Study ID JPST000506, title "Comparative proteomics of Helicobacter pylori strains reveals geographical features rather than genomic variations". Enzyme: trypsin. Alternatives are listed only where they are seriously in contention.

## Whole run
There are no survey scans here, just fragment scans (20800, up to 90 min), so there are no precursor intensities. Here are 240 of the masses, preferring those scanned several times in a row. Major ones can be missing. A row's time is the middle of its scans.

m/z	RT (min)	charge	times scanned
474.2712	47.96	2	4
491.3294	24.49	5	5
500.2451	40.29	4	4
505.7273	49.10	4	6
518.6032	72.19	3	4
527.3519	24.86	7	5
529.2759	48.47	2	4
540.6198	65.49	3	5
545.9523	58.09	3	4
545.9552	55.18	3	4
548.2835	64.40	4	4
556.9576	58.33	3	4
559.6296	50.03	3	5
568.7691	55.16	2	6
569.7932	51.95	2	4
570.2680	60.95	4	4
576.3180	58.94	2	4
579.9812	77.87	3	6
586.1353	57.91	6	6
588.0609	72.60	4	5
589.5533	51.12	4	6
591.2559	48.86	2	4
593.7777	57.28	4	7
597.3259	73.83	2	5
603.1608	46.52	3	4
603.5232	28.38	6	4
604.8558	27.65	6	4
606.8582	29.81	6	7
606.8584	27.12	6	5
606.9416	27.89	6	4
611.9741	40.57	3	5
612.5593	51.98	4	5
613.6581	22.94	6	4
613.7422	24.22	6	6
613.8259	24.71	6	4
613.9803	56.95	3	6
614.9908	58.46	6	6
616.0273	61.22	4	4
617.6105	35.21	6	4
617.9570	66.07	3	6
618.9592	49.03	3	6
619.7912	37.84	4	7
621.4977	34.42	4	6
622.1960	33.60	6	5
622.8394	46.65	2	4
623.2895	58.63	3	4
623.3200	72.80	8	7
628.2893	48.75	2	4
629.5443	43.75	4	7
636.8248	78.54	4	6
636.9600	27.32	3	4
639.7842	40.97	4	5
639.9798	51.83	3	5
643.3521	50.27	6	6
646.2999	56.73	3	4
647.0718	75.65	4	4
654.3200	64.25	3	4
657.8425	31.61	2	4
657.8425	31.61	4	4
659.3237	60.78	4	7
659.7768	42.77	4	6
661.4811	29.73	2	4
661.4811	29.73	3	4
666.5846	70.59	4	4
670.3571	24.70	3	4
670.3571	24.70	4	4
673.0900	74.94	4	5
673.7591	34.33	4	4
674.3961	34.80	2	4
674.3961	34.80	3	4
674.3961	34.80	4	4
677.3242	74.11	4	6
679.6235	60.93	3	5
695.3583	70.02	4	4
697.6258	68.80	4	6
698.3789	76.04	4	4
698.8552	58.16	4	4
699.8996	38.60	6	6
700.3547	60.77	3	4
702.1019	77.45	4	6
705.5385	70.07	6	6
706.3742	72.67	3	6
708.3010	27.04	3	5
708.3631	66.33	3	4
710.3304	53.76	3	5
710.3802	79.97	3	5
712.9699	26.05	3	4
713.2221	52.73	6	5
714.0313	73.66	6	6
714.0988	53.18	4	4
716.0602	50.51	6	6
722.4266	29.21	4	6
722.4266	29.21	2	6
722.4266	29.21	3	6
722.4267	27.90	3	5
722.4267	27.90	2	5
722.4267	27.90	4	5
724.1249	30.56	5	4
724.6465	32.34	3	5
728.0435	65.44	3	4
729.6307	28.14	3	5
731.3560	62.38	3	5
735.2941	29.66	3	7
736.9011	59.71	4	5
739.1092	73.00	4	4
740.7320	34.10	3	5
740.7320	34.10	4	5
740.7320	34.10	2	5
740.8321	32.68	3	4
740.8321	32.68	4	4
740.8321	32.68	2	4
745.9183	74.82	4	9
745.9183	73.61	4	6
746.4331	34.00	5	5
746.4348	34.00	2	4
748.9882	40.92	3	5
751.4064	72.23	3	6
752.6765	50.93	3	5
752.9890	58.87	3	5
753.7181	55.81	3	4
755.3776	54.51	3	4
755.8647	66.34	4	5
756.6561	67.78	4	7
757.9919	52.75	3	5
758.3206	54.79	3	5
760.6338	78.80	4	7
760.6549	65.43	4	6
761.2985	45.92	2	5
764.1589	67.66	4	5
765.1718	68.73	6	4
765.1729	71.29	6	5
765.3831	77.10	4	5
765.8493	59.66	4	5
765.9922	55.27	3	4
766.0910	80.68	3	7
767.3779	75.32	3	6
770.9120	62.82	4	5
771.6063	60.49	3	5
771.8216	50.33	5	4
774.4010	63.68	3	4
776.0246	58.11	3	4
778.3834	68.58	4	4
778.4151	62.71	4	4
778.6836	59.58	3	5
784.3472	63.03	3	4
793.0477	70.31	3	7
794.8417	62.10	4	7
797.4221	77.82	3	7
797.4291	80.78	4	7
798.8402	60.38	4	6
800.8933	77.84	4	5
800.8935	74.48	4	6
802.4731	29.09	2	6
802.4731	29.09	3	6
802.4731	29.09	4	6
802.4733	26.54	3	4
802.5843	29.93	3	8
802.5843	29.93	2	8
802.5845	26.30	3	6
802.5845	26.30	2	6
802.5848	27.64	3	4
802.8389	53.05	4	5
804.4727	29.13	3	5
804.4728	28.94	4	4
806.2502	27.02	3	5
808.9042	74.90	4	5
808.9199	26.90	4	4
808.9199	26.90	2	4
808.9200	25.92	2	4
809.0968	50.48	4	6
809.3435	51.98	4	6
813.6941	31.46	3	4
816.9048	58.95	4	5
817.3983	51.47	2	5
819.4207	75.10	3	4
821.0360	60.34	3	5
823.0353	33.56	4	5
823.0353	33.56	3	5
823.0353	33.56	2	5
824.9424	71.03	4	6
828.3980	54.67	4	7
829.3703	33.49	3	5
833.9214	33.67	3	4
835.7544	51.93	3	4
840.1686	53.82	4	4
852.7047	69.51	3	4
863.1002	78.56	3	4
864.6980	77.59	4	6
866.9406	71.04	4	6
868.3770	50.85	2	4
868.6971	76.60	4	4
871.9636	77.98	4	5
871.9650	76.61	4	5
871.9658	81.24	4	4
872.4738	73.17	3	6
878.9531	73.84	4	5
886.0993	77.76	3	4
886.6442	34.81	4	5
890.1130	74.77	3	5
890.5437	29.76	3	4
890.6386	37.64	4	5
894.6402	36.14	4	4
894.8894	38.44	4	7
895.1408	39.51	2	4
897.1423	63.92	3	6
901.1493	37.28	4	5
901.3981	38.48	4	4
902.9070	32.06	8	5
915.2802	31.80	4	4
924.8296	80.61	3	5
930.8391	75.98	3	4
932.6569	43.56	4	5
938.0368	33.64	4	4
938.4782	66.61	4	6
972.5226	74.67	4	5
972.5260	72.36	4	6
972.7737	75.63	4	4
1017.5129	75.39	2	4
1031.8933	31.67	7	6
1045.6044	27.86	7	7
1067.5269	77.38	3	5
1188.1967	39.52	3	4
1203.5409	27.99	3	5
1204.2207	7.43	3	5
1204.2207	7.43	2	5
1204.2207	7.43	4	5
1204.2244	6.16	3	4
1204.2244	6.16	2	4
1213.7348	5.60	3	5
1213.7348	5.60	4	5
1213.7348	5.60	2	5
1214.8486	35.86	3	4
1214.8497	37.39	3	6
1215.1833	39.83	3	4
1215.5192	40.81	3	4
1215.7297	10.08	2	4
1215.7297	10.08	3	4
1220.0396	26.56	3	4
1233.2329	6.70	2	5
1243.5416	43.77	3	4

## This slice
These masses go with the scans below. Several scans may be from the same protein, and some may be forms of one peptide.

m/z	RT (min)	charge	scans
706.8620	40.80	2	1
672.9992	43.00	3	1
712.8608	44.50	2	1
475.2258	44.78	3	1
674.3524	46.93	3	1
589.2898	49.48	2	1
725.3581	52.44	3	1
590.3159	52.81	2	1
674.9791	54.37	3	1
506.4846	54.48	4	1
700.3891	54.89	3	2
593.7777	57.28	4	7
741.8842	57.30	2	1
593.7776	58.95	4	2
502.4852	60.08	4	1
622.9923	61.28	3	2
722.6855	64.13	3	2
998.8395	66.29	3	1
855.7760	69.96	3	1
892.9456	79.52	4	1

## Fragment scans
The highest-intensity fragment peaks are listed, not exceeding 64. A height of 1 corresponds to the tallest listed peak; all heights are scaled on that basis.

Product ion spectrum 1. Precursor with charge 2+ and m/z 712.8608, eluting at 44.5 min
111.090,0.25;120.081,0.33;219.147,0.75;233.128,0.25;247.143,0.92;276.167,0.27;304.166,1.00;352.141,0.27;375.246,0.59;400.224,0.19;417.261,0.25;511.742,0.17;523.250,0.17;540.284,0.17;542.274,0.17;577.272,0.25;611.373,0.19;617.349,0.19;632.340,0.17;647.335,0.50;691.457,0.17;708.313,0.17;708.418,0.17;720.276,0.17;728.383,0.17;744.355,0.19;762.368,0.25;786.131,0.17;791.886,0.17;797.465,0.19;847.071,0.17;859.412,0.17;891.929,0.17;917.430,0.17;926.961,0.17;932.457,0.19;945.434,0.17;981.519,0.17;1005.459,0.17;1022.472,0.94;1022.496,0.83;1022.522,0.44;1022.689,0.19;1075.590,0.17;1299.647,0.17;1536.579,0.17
Sequence: VFGVPYDTENGVK (high, 90%)
Source protein: Cytochrome-c oxidase, cbb3-type subunit II (ccoO, A0A496JFL0)
Annotated peaks: 304.166 = b3 | 1022.472 = y9 | 247.143 = b2 | 219.147 = a2 | 647.335 = y6 | 120.081 = imm. F | 276.167 = a3 | 762.368 = y7 | 744.355 = y7-18 | 1005.459 = y9-17 | 511.742 = y9^2+

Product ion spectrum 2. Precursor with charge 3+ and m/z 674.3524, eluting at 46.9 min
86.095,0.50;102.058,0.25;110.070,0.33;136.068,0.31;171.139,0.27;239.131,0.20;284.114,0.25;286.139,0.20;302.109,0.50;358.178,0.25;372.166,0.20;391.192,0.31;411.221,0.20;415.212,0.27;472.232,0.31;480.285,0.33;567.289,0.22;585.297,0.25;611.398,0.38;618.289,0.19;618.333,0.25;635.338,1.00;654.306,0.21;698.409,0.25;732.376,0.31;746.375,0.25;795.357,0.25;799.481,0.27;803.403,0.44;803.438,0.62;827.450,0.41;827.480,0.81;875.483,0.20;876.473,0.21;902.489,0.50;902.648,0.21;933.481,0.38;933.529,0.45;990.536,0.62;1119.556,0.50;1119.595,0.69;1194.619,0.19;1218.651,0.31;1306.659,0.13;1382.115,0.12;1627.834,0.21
Sequence: VREIISEYEVANNLESR (very high, 99%)
Source protein: ATP-dependent zinc metalloprotease FtsH (ftsH, P71408)
Annotated peaks: 990.536 = b8 | 86.095 = imm. L/I | 1119.556 = b9 | 803.403 = y7 | 827.450 = b7 | 611.398 = b5 | 480.285 = b4-18 | 732.376 = y6 | 391.192 = y3 | 1218.651 = b10 | 358.178 = y6-17^2+ | 698.409 = b6

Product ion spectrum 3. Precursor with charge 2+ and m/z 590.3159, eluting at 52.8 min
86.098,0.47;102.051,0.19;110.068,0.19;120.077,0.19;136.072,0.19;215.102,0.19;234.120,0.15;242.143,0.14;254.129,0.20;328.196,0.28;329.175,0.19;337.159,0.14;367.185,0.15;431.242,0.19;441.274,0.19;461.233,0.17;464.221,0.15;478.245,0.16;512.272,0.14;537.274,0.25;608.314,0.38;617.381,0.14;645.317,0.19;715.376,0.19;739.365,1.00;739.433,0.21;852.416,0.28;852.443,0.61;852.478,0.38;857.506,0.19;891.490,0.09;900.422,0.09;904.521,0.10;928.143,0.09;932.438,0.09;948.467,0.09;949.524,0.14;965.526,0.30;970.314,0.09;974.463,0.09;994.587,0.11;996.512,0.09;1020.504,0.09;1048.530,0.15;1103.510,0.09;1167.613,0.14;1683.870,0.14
Sequence: VDIIMANFTR (very high, 99%)
Source protein: Transporter substrate-binding domain-containing protein (HGK51_05580, A0ABD7CE20)
Annotated peaks: 739.365 = y6 | 852.443 = y7 | 86.098 = imm. L/I | 608.314 = y5 | 965.526 = y8 | 537.274 = y4 | 215.102 = b2 | 441.274 = b4

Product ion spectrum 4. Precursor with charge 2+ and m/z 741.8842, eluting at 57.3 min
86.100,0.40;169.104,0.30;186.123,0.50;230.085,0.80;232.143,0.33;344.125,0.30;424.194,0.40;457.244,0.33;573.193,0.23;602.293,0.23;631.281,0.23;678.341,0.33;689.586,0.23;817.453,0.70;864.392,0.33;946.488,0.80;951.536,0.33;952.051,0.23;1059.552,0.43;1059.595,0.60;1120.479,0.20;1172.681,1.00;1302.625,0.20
Sequence: YM(ox)LLEETILEGR (high, 90%)
Source protein: 4Fe-4S dicluster domain-containing protein (ECC12_01930, A0A438PWP9)
Annotated peaks: 1172.681 = y10 | 946.488 = y8 | 817.453 = y7 | 1059.552 = y9 | 86.100 = imm. L/I | 424.194 = b3 | 232.143 = y2 | 457.244 = y4-17

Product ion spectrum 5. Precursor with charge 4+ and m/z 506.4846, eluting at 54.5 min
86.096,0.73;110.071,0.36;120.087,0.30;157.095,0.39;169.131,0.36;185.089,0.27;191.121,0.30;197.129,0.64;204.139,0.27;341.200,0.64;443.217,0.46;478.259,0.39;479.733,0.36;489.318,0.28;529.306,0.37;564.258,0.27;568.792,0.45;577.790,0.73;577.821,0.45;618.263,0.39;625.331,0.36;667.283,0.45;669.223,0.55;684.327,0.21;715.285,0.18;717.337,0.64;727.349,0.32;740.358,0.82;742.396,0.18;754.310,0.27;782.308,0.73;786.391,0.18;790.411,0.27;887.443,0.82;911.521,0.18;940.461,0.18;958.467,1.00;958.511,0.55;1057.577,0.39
Sequence: DSM(ox)GDFLSPVAFDFHHGK (high, 90%)
Source protein: Superoxide dismutase [Fe] (sodB, P43312)
Annotated peaks: 958.467 = y8 | 740.358 = y6 | 887.443 = y7 | 86.096 = imm. L/I | 577.790 = y10^2+ | 782.308 = b7 | 197.129 = internal PV | 341.200 = y3 | 669.223 = b6 | 568.792 = y10-18^2+ | 478.259 = y4 | 110.071 = imm. H | 479.733 = y8^2+ | 625.331 = y5 | 204.139 = y2 | 742.396 = y13-18^2+ | 940.461 = y8-18

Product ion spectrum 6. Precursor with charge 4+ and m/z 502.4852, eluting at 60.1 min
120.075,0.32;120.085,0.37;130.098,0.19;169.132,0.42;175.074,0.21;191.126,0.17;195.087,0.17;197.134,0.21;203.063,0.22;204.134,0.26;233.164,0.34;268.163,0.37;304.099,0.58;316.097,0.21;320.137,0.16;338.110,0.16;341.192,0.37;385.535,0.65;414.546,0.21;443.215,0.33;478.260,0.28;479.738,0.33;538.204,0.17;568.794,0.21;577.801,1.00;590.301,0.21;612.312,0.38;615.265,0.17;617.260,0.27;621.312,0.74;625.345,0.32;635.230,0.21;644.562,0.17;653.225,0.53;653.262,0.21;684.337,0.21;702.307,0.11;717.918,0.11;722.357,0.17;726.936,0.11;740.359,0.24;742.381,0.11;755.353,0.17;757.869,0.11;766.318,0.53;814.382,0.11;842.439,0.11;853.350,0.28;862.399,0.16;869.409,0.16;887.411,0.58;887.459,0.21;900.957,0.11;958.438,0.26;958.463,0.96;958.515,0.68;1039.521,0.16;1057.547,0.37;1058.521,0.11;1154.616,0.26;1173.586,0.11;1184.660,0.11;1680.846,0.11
Relative to scan 5, the neutral mass is about 16.00 Da lighter. Recurring here: that scan's y2, y3, y4, y6, y8, y8^2+ and y10^2+. Shifted by that mass: that scan's b6 to 653.225, b7 to 766.318.
Sequence: DSMGDFLSPVAFDFHHGK (very high, 99%)
Source protein: Superoxide dismutase [Fe] (sodB, P43312)
Annotated peaks: 577.801 = y10^2+ | 958.463 = y8 | 621.312 = y11^2+ | 385.535 = y10^3+ | 304.099 = internal MGD | 887.411 = y7 | 653.225 = b6 | 766.318 = b7 | 612.312 = y11-18^2+ | 120.085 = imm. F | 341.192 = y3 | 1057.547 = y9 | 479.738 = y8^2+ | 478.260 = y4 | 853.350 = b8 | 204.134 = y2 | 740.359 = y6 | 203.063 = b2 | 316.097 = b3-18 | 175.074 = a2 | 414.546 = y11^3+ | 568.794 = y10-18^2+ | 635.230 = b6-18 | 722.357 = y6-18 | 869.409 = y7-18 | 1039.521 = y9-18 | 742.381 = y13-18^2+

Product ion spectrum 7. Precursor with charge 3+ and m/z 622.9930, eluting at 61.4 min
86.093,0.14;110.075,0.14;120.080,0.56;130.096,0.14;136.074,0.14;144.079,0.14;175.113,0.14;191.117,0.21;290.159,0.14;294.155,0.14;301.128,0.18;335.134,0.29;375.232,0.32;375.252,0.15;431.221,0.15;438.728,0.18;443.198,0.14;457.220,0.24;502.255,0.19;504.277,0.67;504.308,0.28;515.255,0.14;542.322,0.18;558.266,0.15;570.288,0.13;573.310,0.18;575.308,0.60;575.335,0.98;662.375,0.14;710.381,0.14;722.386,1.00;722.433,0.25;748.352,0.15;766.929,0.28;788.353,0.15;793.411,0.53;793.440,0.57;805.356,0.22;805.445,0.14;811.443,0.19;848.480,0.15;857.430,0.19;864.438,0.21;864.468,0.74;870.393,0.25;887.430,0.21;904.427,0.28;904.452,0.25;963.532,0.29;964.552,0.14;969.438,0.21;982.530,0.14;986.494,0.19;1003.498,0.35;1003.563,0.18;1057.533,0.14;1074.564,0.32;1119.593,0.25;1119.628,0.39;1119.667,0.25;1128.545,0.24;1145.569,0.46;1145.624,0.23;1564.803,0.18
Sequence: NGYLYHGVVAAFAESLR (very high, 99%)
Source protein: Large ribosomal subunit protein uL18 (rplR, P56043)
Annotated peaks: 722.386 = y6 | 864.468 = y8 | 504.277 = y4 | 575.308 = y5 | 120.080 = imm. F | 793.411 = y7 | 1145.569 = b11 | 1119.628 = y11 | 1003.498 = b9 | 375.232 = y3 | 963.532 = y9 | 335.134 = b3 | 766.929 = y14^2+ | 904.427 = b8 | 457.220 = internal YHGV | 1128.545 = b11-17 | 805.356 = b7 | 502.255 = b9^2+ | 301.128 = internal YH | 748.352 = b6 | 294.155 = internal HGV | 136.074 = imm. Y | 144.079 = a2 | 710.381 = y13^2+

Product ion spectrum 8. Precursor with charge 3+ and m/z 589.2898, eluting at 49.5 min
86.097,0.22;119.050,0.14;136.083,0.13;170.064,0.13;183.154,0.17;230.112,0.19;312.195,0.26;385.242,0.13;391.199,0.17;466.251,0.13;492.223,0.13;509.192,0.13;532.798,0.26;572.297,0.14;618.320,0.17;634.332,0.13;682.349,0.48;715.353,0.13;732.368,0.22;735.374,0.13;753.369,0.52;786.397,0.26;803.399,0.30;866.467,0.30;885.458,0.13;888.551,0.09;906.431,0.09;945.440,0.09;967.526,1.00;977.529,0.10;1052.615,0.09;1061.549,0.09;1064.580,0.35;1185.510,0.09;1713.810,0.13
Compared with scan 2, this peptide measures about 255.19 Da lighter. The peaks in common include that scan's y3, y6 and y7.
Sequence: EIISEYEVANNLESR (high, 90%)
Source protein: ATP-dependent zinc metalloprotease FtsH (ftsH, P71408)
Annotated peaks: 753.369 = y13-18^2+ | 803.399 = y7 | 86.097 = imm. L/I | 732.368 = y6 | 391.199 = y3 | 618.320 = y5 | 572.297 = b5 | 509.192 = internal SEYE | 735.374 = b6 | 715.353 = y6-17 | 885.458 = y8-17 | 945.440 = b8-18

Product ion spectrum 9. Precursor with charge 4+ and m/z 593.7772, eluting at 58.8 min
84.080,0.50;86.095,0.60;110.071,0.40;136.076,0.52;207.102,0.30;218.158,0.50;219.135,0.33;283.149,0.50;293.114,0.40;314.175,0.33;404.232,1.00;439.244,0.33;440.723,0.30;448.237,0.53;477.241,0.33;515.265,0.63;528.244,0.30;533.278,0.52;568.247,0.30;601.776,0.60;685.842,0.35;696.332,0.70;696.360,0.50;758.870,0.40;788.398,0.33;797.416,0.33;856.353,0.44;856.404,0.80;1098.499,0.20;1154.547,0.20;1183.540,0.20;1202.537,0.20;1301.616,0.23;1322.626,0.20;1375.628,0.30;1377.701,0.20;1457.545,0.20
Sequence: FYGHINWHFVSQC(cam)YEWAK (high, 90%)
Source protein: Superoxide dismutase [Fe] (sodB, P43312)
Annotated peaks: 404.232 = y3 | 696.332 = y5 | 515.265 = y4-18 | 86.095 = imm. L/I | 601.776 = b9^2+ | 136.076 = imm. Y | 533.278 = y4 | 84.080 = imm. K-17 | 283.149 = a2 | 856.353 = y6 | 758.870 = b12^2+ | 110.071 = imm. H | 293.114 = internal YE | 528.244 = b8^2+ | 1301.616 = b10 | 1202.537 = b9

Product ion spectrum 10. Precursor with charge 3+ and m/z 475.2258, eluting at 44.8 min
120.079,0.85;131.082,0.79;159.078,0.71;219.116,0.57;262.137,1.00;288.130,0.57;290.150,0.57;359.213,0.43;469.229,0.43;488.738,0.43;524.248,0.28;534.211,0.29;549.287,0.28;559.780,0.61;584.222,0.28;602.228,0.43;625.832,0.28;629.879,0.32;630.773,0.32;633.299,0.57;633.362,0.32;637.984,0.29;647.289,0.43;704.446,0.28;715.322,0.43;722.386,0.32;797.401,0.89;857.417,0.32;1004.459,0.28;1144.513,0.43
Sequence: unidentified

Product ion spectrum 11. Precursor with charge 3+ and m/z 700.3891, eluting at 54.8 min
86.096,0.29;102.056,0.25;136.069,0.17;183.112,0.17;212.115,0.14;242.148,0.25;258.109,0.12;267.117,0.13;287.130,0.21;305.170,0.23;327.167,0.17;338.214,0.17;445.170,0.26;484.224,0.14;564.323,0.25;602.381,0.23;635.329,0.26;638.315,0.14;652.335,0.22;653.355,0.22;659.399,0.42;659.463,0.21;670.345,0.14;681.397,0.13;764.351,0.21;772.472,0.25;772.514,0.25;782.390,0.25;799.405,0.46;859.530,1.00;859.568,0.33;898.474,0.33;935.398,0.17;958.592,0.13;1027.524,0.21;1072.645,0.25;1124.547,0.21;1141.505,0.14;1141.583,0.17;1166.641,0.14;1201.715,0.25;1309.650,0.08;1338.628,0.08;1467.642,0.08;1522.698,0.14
Sequence: QLISNNEVENVSIGQTLIK (very high, 99%)
Source protein: ATP-dependent zinc metalloprotease FtsH (ftsH, P71408)
Annotated peaks: 859.530 = y8 | 799.405 = b7 | 659.399 = y6 | 898.474 = b8 | 86.096 = imm. L/I | 445.170 = internal SNNE | 1072.645 = y10 | 102.056 = imm. E | 242.148 = b2 | 602.381 = y5 | 652.335 = b6-18 | 1027.524 = b9 | 338.214 = b3-17 | 670.345 = b6 | 958.592 = y9 | 1309.650 = b12-18

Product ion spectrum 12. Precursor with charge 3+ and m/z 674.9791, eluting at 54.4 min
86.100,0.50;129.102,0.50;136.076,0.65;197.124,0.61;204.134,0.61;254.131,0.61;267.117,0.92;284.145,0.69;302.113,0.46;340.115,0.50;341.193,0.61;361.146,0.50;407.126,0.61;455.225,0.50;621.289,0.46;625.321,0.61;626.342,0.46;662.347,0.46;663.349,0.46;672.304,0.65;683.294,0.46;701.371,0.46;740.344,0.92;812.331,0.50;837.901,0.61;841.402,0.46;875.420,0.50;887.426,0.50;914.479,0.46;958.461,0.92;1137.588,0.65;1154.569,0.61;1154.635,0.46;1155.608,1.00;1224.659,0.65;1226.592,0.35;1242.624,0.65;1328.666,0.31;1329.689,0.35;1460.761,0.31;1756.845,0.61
The same neutral mass as scan 5, at another charge and at about the same time. The peaks in common include scan 5's y2, y3, y5, y6, y7 and y8.
Sequence: DSM(ox)GDFLSPVAFDFHHGK (high, 90%)
Source protein: Superoxide dismutase [Fe] (sodB, P43312)
Annotated peaks: 740.344 = y6 | 958.461 = y8 | 204.134 = y2 | 341.193 = y3 | 407.126 = b4 | 625.321 = y5 | 1154.569 = y10 | 1756.845 = y16-64 | 129.102 = y1-18 | 887.426 = y7

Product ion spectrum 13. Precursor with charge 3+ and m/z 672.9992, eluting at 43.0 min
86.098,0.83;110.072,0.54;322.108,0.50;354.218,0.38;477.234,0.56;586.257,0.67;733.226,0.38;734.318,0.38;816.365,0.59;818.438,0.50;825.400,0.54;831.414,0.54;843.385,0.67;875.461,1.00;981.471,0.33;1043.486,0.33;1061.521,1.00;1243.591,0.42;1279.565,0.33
Sequence: IVNENGESIGEGDILENSK (moderate, 65%); alternatively IVNENGESLGEGDILENSK (very low, 20%)
The sequence fits with Ile and with Leu.
Source protein: Flagellar M-ring protein (BB413_03765, A0A2A6XDU5)
Annotated peaks (first sequence): 875.461 = y8 | 1061.521 = y10 | 86.098 = imm. L/I | 843.385 = b8 | 477.234 = y4 | 818.438 = y7 | 1043.486 = y10-18

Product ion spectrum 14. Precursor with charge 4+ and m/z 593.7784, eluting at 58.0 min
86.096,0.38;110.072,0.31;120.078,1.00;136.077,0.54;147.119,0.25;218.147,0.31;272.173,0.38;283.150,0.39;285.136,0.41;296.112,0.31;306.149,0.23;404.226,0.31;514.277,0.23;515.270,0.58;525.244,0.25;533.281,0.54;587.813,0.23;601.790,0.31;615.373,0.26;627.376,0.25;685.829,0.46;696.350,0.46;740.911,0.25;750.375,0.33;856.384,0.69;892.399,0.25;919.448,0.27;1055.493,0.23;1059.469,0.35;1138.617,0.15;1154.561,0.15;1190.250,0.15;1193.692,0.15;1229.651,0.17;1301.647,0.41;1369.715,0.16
The same precursor as scan 9. The peaks in common include that scan's b9^2+, y3 and y4.
Sequence: FYGHINWHFVSQC(cam)YEWAK (high, 90%)
Source protein: Superoxide dismutase [Fe] (sodB, P43312)
Annotated peaks: 120.078 = imm. F | 856.384 = y6 | 515.270 = y4-18 | 136.077 = imm. Y | 533.281 = y4 | 696.350 = y5 | 685.829 = b11-18^2+ | 285.136 = internal HF | 1301.647 = b10 | 283.150 = a2 | 86.096 = imm. L/I | 404.226 = y3 | 110.072 = imm. H | 218.147 = y2 | 601.790 = b9^2+ | 1055.493 = b8

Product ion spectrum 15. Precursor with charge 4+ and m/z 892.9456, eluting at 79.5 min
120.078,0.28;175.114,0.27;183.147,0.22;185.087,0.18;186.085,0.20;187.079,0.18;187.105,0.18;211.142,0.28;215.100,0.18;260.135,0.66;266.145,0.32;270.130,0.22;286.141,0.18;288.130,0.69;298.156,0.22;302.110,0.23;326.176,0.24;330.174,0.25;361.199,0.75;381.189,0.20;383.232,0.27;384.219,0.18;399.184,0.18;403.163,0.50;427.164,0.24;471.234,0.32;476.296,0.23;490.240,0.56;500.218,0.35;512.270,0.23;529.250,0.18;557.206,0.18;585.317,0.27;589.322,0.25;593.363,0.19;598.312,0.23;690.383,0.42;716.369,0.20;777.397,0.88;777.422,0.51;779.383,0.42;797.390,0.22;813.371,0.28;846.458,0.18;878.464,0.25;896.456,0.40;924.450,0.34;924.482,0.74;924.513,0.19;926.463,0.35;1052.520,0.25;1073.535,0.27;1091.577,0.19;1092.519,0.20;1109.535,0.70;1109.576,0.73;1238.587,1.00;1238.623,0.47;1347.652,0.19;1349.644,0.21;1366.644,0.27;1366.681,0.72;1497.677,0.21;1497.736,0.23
Sequence: TWDPLPSVVSAGFTTIDVANMQEGQFSTVEWR (high, 90%)
Source protein: Ubiquinol-cytochrome c reductase iron-sulfur subunit (BB413_04520, A0A0B2EAA5)
Annotated peaks: 1238.587 = y10 | 777.397 = y6 | 361.199 = y2 | 1109.535 = y9 | 288.130 = b2 | 260.135 = a2 | 490.240 = y3 | 403.163 = b3 | 779.383 = b7-18 | 896.456 = b8 | 500.218 = b4 | 924.450 = y7 | 120.078 = imm. F | 383.232 = internal PSVV | 1366.644 = y11 | 1052.520 = y8 | 797.390 = b7 | 1497.677 = y12 | 1092.519 = y9-17 | 286.141 = internal DVA

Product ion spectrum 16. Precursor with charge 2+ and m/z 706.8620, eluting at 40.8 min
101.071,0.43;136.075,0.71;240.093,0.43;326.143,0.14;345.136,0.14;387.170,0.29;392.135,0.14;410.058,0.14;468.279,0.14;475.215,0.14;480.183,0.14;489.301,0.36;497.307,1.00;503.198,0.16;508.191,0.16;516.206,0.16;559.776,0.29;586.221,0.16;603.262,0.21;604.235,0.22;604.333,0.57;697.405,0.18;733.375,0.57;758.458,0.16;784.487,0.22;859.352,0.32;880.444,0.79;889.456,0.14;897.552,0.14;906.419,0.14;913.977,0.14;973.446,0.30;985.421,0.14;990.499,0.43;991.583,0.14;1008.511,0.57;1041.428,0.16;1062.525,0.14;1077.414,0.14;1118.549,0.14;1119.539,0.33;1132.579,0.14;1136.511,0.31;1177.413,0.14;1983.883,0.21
Sequence: YIQQFEDTQLK (very high, 99%)
Source protein: a variant or close relative of Large ribosomal subunit protein bL19 (rplS, P56044)
Annotated peaks: 880.444 = y7 | 136.075 = imm. Y | 1008.511 = y8 | 604.333 = y5 | 733.375 = y6 | 101.071 = imm. Q | 990.499 = y8-18 | 489.301 = y4 | 1119.539 = y9-17 | 559.776 = y9-18^2+ | 1118.549 = y9-18

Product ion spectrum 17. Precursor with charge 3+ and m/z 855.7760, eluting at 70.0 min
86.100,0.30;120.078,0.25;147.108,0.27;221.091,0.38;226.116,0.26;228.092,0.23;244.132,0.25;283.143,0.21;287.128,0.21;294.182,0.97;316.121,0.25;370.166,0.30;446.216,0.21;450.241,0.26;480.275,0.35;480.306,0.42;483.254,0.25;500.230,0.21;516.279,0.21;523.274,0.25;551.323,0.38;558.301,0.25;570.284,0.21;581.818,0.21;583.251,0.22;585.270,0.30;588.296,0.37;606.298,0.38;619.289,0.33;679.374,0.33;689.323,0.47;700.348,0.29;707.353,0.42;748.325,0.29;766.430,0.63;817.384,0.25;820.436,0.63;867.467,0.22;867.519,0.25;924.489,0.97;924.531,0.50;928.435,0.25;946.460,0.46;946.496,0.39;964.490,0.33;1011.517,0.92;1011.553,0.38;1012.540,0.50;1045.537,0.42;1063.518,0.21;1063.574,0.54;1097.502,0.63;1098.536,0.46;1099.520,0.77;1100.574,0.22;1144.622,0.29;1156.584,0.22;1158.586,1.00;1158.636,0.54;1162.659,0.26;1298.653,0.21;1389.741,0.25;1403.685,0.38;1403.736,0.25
Sequence: YGVSAQTIGSVVSSAFSGTSQASVFK (very high, 99%)
Source protein: Acriflavin resistance protein (B0X41_04870, A0AB36KC38)
Annotated peaks: 1158.586 = y11 | 924.489 = y9 | 294.182 = y2 | 1011.517 = y10 | 820.436 = b8 | 689.323 = b7-18 | 946.460 = b10-18 | 707.353 = b7 | 1045.537 = b11-18 | 551.323 = y5 | 1403.685 = y14 | 221.091 = b2 | 606.298 = b6 | 480.275 = y4 | 679.374 = y6 | 964.490 = b10 | 86.100 = imm. L/I | 1144.622 = b12-18 | 120.078 = imm. F | 244.132 = internal GVS | 867.467 = y8 | 1298.653 = y13-18

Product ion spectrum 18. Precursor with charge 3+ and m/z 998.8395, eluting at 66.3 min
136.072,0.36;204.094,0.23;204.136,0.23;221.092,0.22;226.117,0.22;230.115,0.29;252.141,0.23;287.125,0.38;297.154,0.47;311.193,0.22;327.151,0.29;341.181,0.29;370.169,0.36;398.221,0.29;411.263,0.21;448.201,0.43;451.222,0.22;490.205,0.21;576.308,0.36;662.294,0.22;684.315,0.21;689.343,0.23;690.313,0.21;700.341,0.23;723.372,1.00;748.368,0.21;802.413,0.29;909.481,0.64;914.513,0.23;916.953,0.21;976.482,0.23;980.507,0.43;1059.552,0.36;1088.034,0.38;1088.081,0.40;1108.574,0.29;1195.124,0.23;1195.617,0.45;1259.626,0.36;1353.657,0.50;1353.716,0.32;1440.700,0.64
Against scan 17, this peptide measures about 429.19 Da heavier. The peaks in common include that scan's b2. Shifted by that mass: that scan's y2 to 723.372 (y6 here), y4 to 909.481 (y8 here), y5 to 980.507 (y9 here), y6 to 1108.574 (y10 here), y9 to 1353.657 (y13 here).
Sequence: YGVSAQTIGSVVSSAFSGTSQASVFKEDGK (high, 90%)
Source protein: Acriflavin resistance protein (B0X41_04870, A0AB36KC38)
Annotated peaks: 723.372 = y6 | 1440.700 = y14 | 909.481 = y8 | 1353.657 = y13 | 1195.617 = y11 | 448.201 = y4 | 980.507 = y9 | 1088.034 = y22^2+ | 576.308 = y5 | 230.115 = internal QT | 802.413 = b8-18 | 1108.574 = y10 | 689.343 = b7-18 | 204.136 = y2 | 1195.124 = y24^2+ | 221.092 = b2 | 690.313 = b7-17 | 916.953 = y18^2+

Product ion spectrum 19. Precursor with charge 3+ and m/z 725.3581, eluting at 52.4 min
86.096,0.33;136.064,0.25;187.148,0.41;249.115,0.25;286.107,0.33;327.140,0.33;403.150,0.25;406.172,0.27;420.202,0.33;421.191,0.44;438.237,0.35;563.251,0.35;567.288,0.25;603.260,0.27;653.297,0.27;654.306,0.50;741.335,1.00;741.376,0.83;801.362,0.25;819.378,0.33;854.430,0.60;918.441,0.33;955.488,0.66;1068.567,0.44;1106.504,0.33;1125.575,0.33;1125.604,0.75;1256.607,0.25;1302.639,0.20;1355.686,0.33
Sequence: AAQEYGAQVMGITISSEQYK (very high, 99%)
Source protein: Cyclopropane fatty acid synthase (cfaS, A0AAW8XGQ5)
Annotated peaks: 741.335 = y6 | 955.488 = y8 | 854.430 = y7 | 654.306 = y5 | 1068.567 = y9 | 563.251 = b5 | 438.237 = y3 | 819.378 = b8 | 1106.504 = b11 | 1355.686 = y12 | 86.096 = imm. L/I | 918.441 = b9 | 1125.575 = y10 | 801.362 = b8-18 | 1256.607 = y11 | 567.288 = y4 | 1302.639 = b13-18

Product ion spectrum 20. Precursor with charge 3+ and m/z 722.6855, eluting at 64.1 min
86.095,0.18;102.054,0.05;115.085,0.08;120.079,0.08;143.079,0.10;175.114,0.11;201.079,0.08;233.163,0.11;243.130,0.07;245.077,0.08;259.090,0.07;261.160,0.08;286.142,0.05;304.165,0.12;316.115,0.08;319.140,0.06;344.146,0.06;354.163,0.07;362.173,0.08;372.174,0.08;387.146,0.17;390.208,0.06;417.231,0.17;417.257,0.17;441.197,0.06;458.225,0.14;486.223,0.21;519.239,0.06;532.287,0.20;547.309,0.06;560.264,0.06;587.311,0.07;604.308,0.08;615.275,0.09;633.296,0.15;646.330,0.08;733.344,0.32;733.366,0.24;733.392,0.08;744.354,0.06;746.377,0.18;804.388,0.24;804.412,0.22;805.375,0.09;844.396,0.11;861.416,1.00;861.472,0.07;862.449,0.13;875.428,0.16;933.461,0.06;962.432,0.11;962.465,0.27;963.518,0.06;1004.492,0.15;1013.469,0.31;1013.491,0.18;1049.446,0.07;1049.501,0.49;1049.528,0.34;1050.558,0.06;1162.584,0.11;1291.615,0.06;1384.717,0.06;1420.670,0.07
Sequence: AAEDVFLEEISTGASNDLER (very high, 99%)
Source protein: ATP-dependent zinc metalloprotease FtsH (ftsH, P71408)
Annotated peaks: 861.416 = y8 | 1049.501 = y10 | 733.344 = y6 | 962.465 = y9 | 804.388 = y7 | 486.223 = b5 | 532.287 = y4 | 86.095 = imm. L/I | 746.377 = b7 | 417.257 = y3 | 387.146 = b4 | 875.428 = b8 | 633.296 = b6 | 304.165 = y2 | 844.396 = y8-17 | 1162.584 = y11 | 143.079 = b2 | 615.275 = b6-18 | 115.085 = a2 | 316.115 = internal AED | 646.330 = y5 | 362.173 = internal DVF | 261.160 = internal FL | 120.079 = imm. F | 1420.670 = y13 | 1291.615 = y12 | 390.208 = internal FLE

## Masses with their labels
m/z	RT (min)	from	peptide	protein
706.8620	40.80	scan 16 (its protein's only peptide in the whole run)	YIQQFEDTQLK	a variant or close relative of rplS (rests on one peptide)
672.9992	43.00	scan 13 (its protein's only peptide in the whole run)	IVNENGESIGEGDILENSK (I or L uncertain)	Flagellar M-ring protein (A0A2A6XDU5) (rests on one peptide)
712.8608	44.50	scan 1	VFGVPYDTENGVK	ccoO
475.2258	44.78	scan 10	unassigned	-
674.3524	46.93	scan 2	VREIISEYEVANNLESR	ftsH
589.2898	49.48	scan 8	EIISEYEVANNLESR	ftsH
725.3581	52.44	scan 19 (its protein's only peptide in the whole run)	AAQEYGAQVMGITISSEQYK	cfaS (rests on one peptide)
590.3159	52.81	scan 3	VDIIMANFTR	Transporter substrate-binding domain-containing protein (A0ABD7CE20)
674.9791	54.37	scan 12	DSM(ox)GDFLSPVAFDFHHGK	sodB
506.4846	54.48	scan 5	DSM(ox)GDFLSPVAFDFHHGK	sodB
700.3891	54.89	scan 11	QLISNNEVENVSIGQTLIK	ftsH
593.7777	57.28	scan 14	FYGHINWHFVSQC(cam)YEWAK	sodB
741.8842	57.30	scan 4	YM(ox)LLEETILEGR	4Fe-4S dicluster domain-containing protein (A0A438PWP9)
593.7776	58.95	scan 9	FYGHINWHFVSQC(cam)YEWAK	sodB
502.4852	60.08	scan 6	DSMGDFLSPVAFDFHHGK	sodB
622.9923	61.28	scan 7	NGYLYHGVVAAFAESLR	rplR
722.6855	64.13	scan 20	AAEDVFLEEISTGASNDLER	ftsH
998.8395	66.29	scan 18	YGVSAQTIGSVVSSAFSGTSQASVFKEDGK	Acriflavin resistance protein (A0AB36KC38)
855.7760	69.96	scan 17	YGVSAQTIGSVVSSAFSGTSQASVFK	Acriflavin resistance protein (A0AB36KC38)
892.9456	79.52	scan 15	TWDPLPSVVSAGFTTIDVANMQEGQFSTVEWR	Ubiquinol-cytochrome c reductase iron-sulfur subunit (A0A0B2EAA5)

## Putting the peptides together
- Scans 2, 8, 11 and 20: 4 peptides of ATP-dependent zinc metalloprotease FtsH (ftsH, P71408). These scans cover residues 58-76, 495-514 and 607-623 of its 632 residues.
- Scans 5, 6, 9, 12 and 14: 2 peptides of Superoxide dismutase [Fe] (sodB, P43312). These scans cover residues 12-29 and 177-194 of its 213 residues.
- Scans 17 and 18: 2 peptides of Acriflavin resistance protein (B0X41_04870, A0AB36KC38). These scans cover residues 717-746 of its 1028 residues.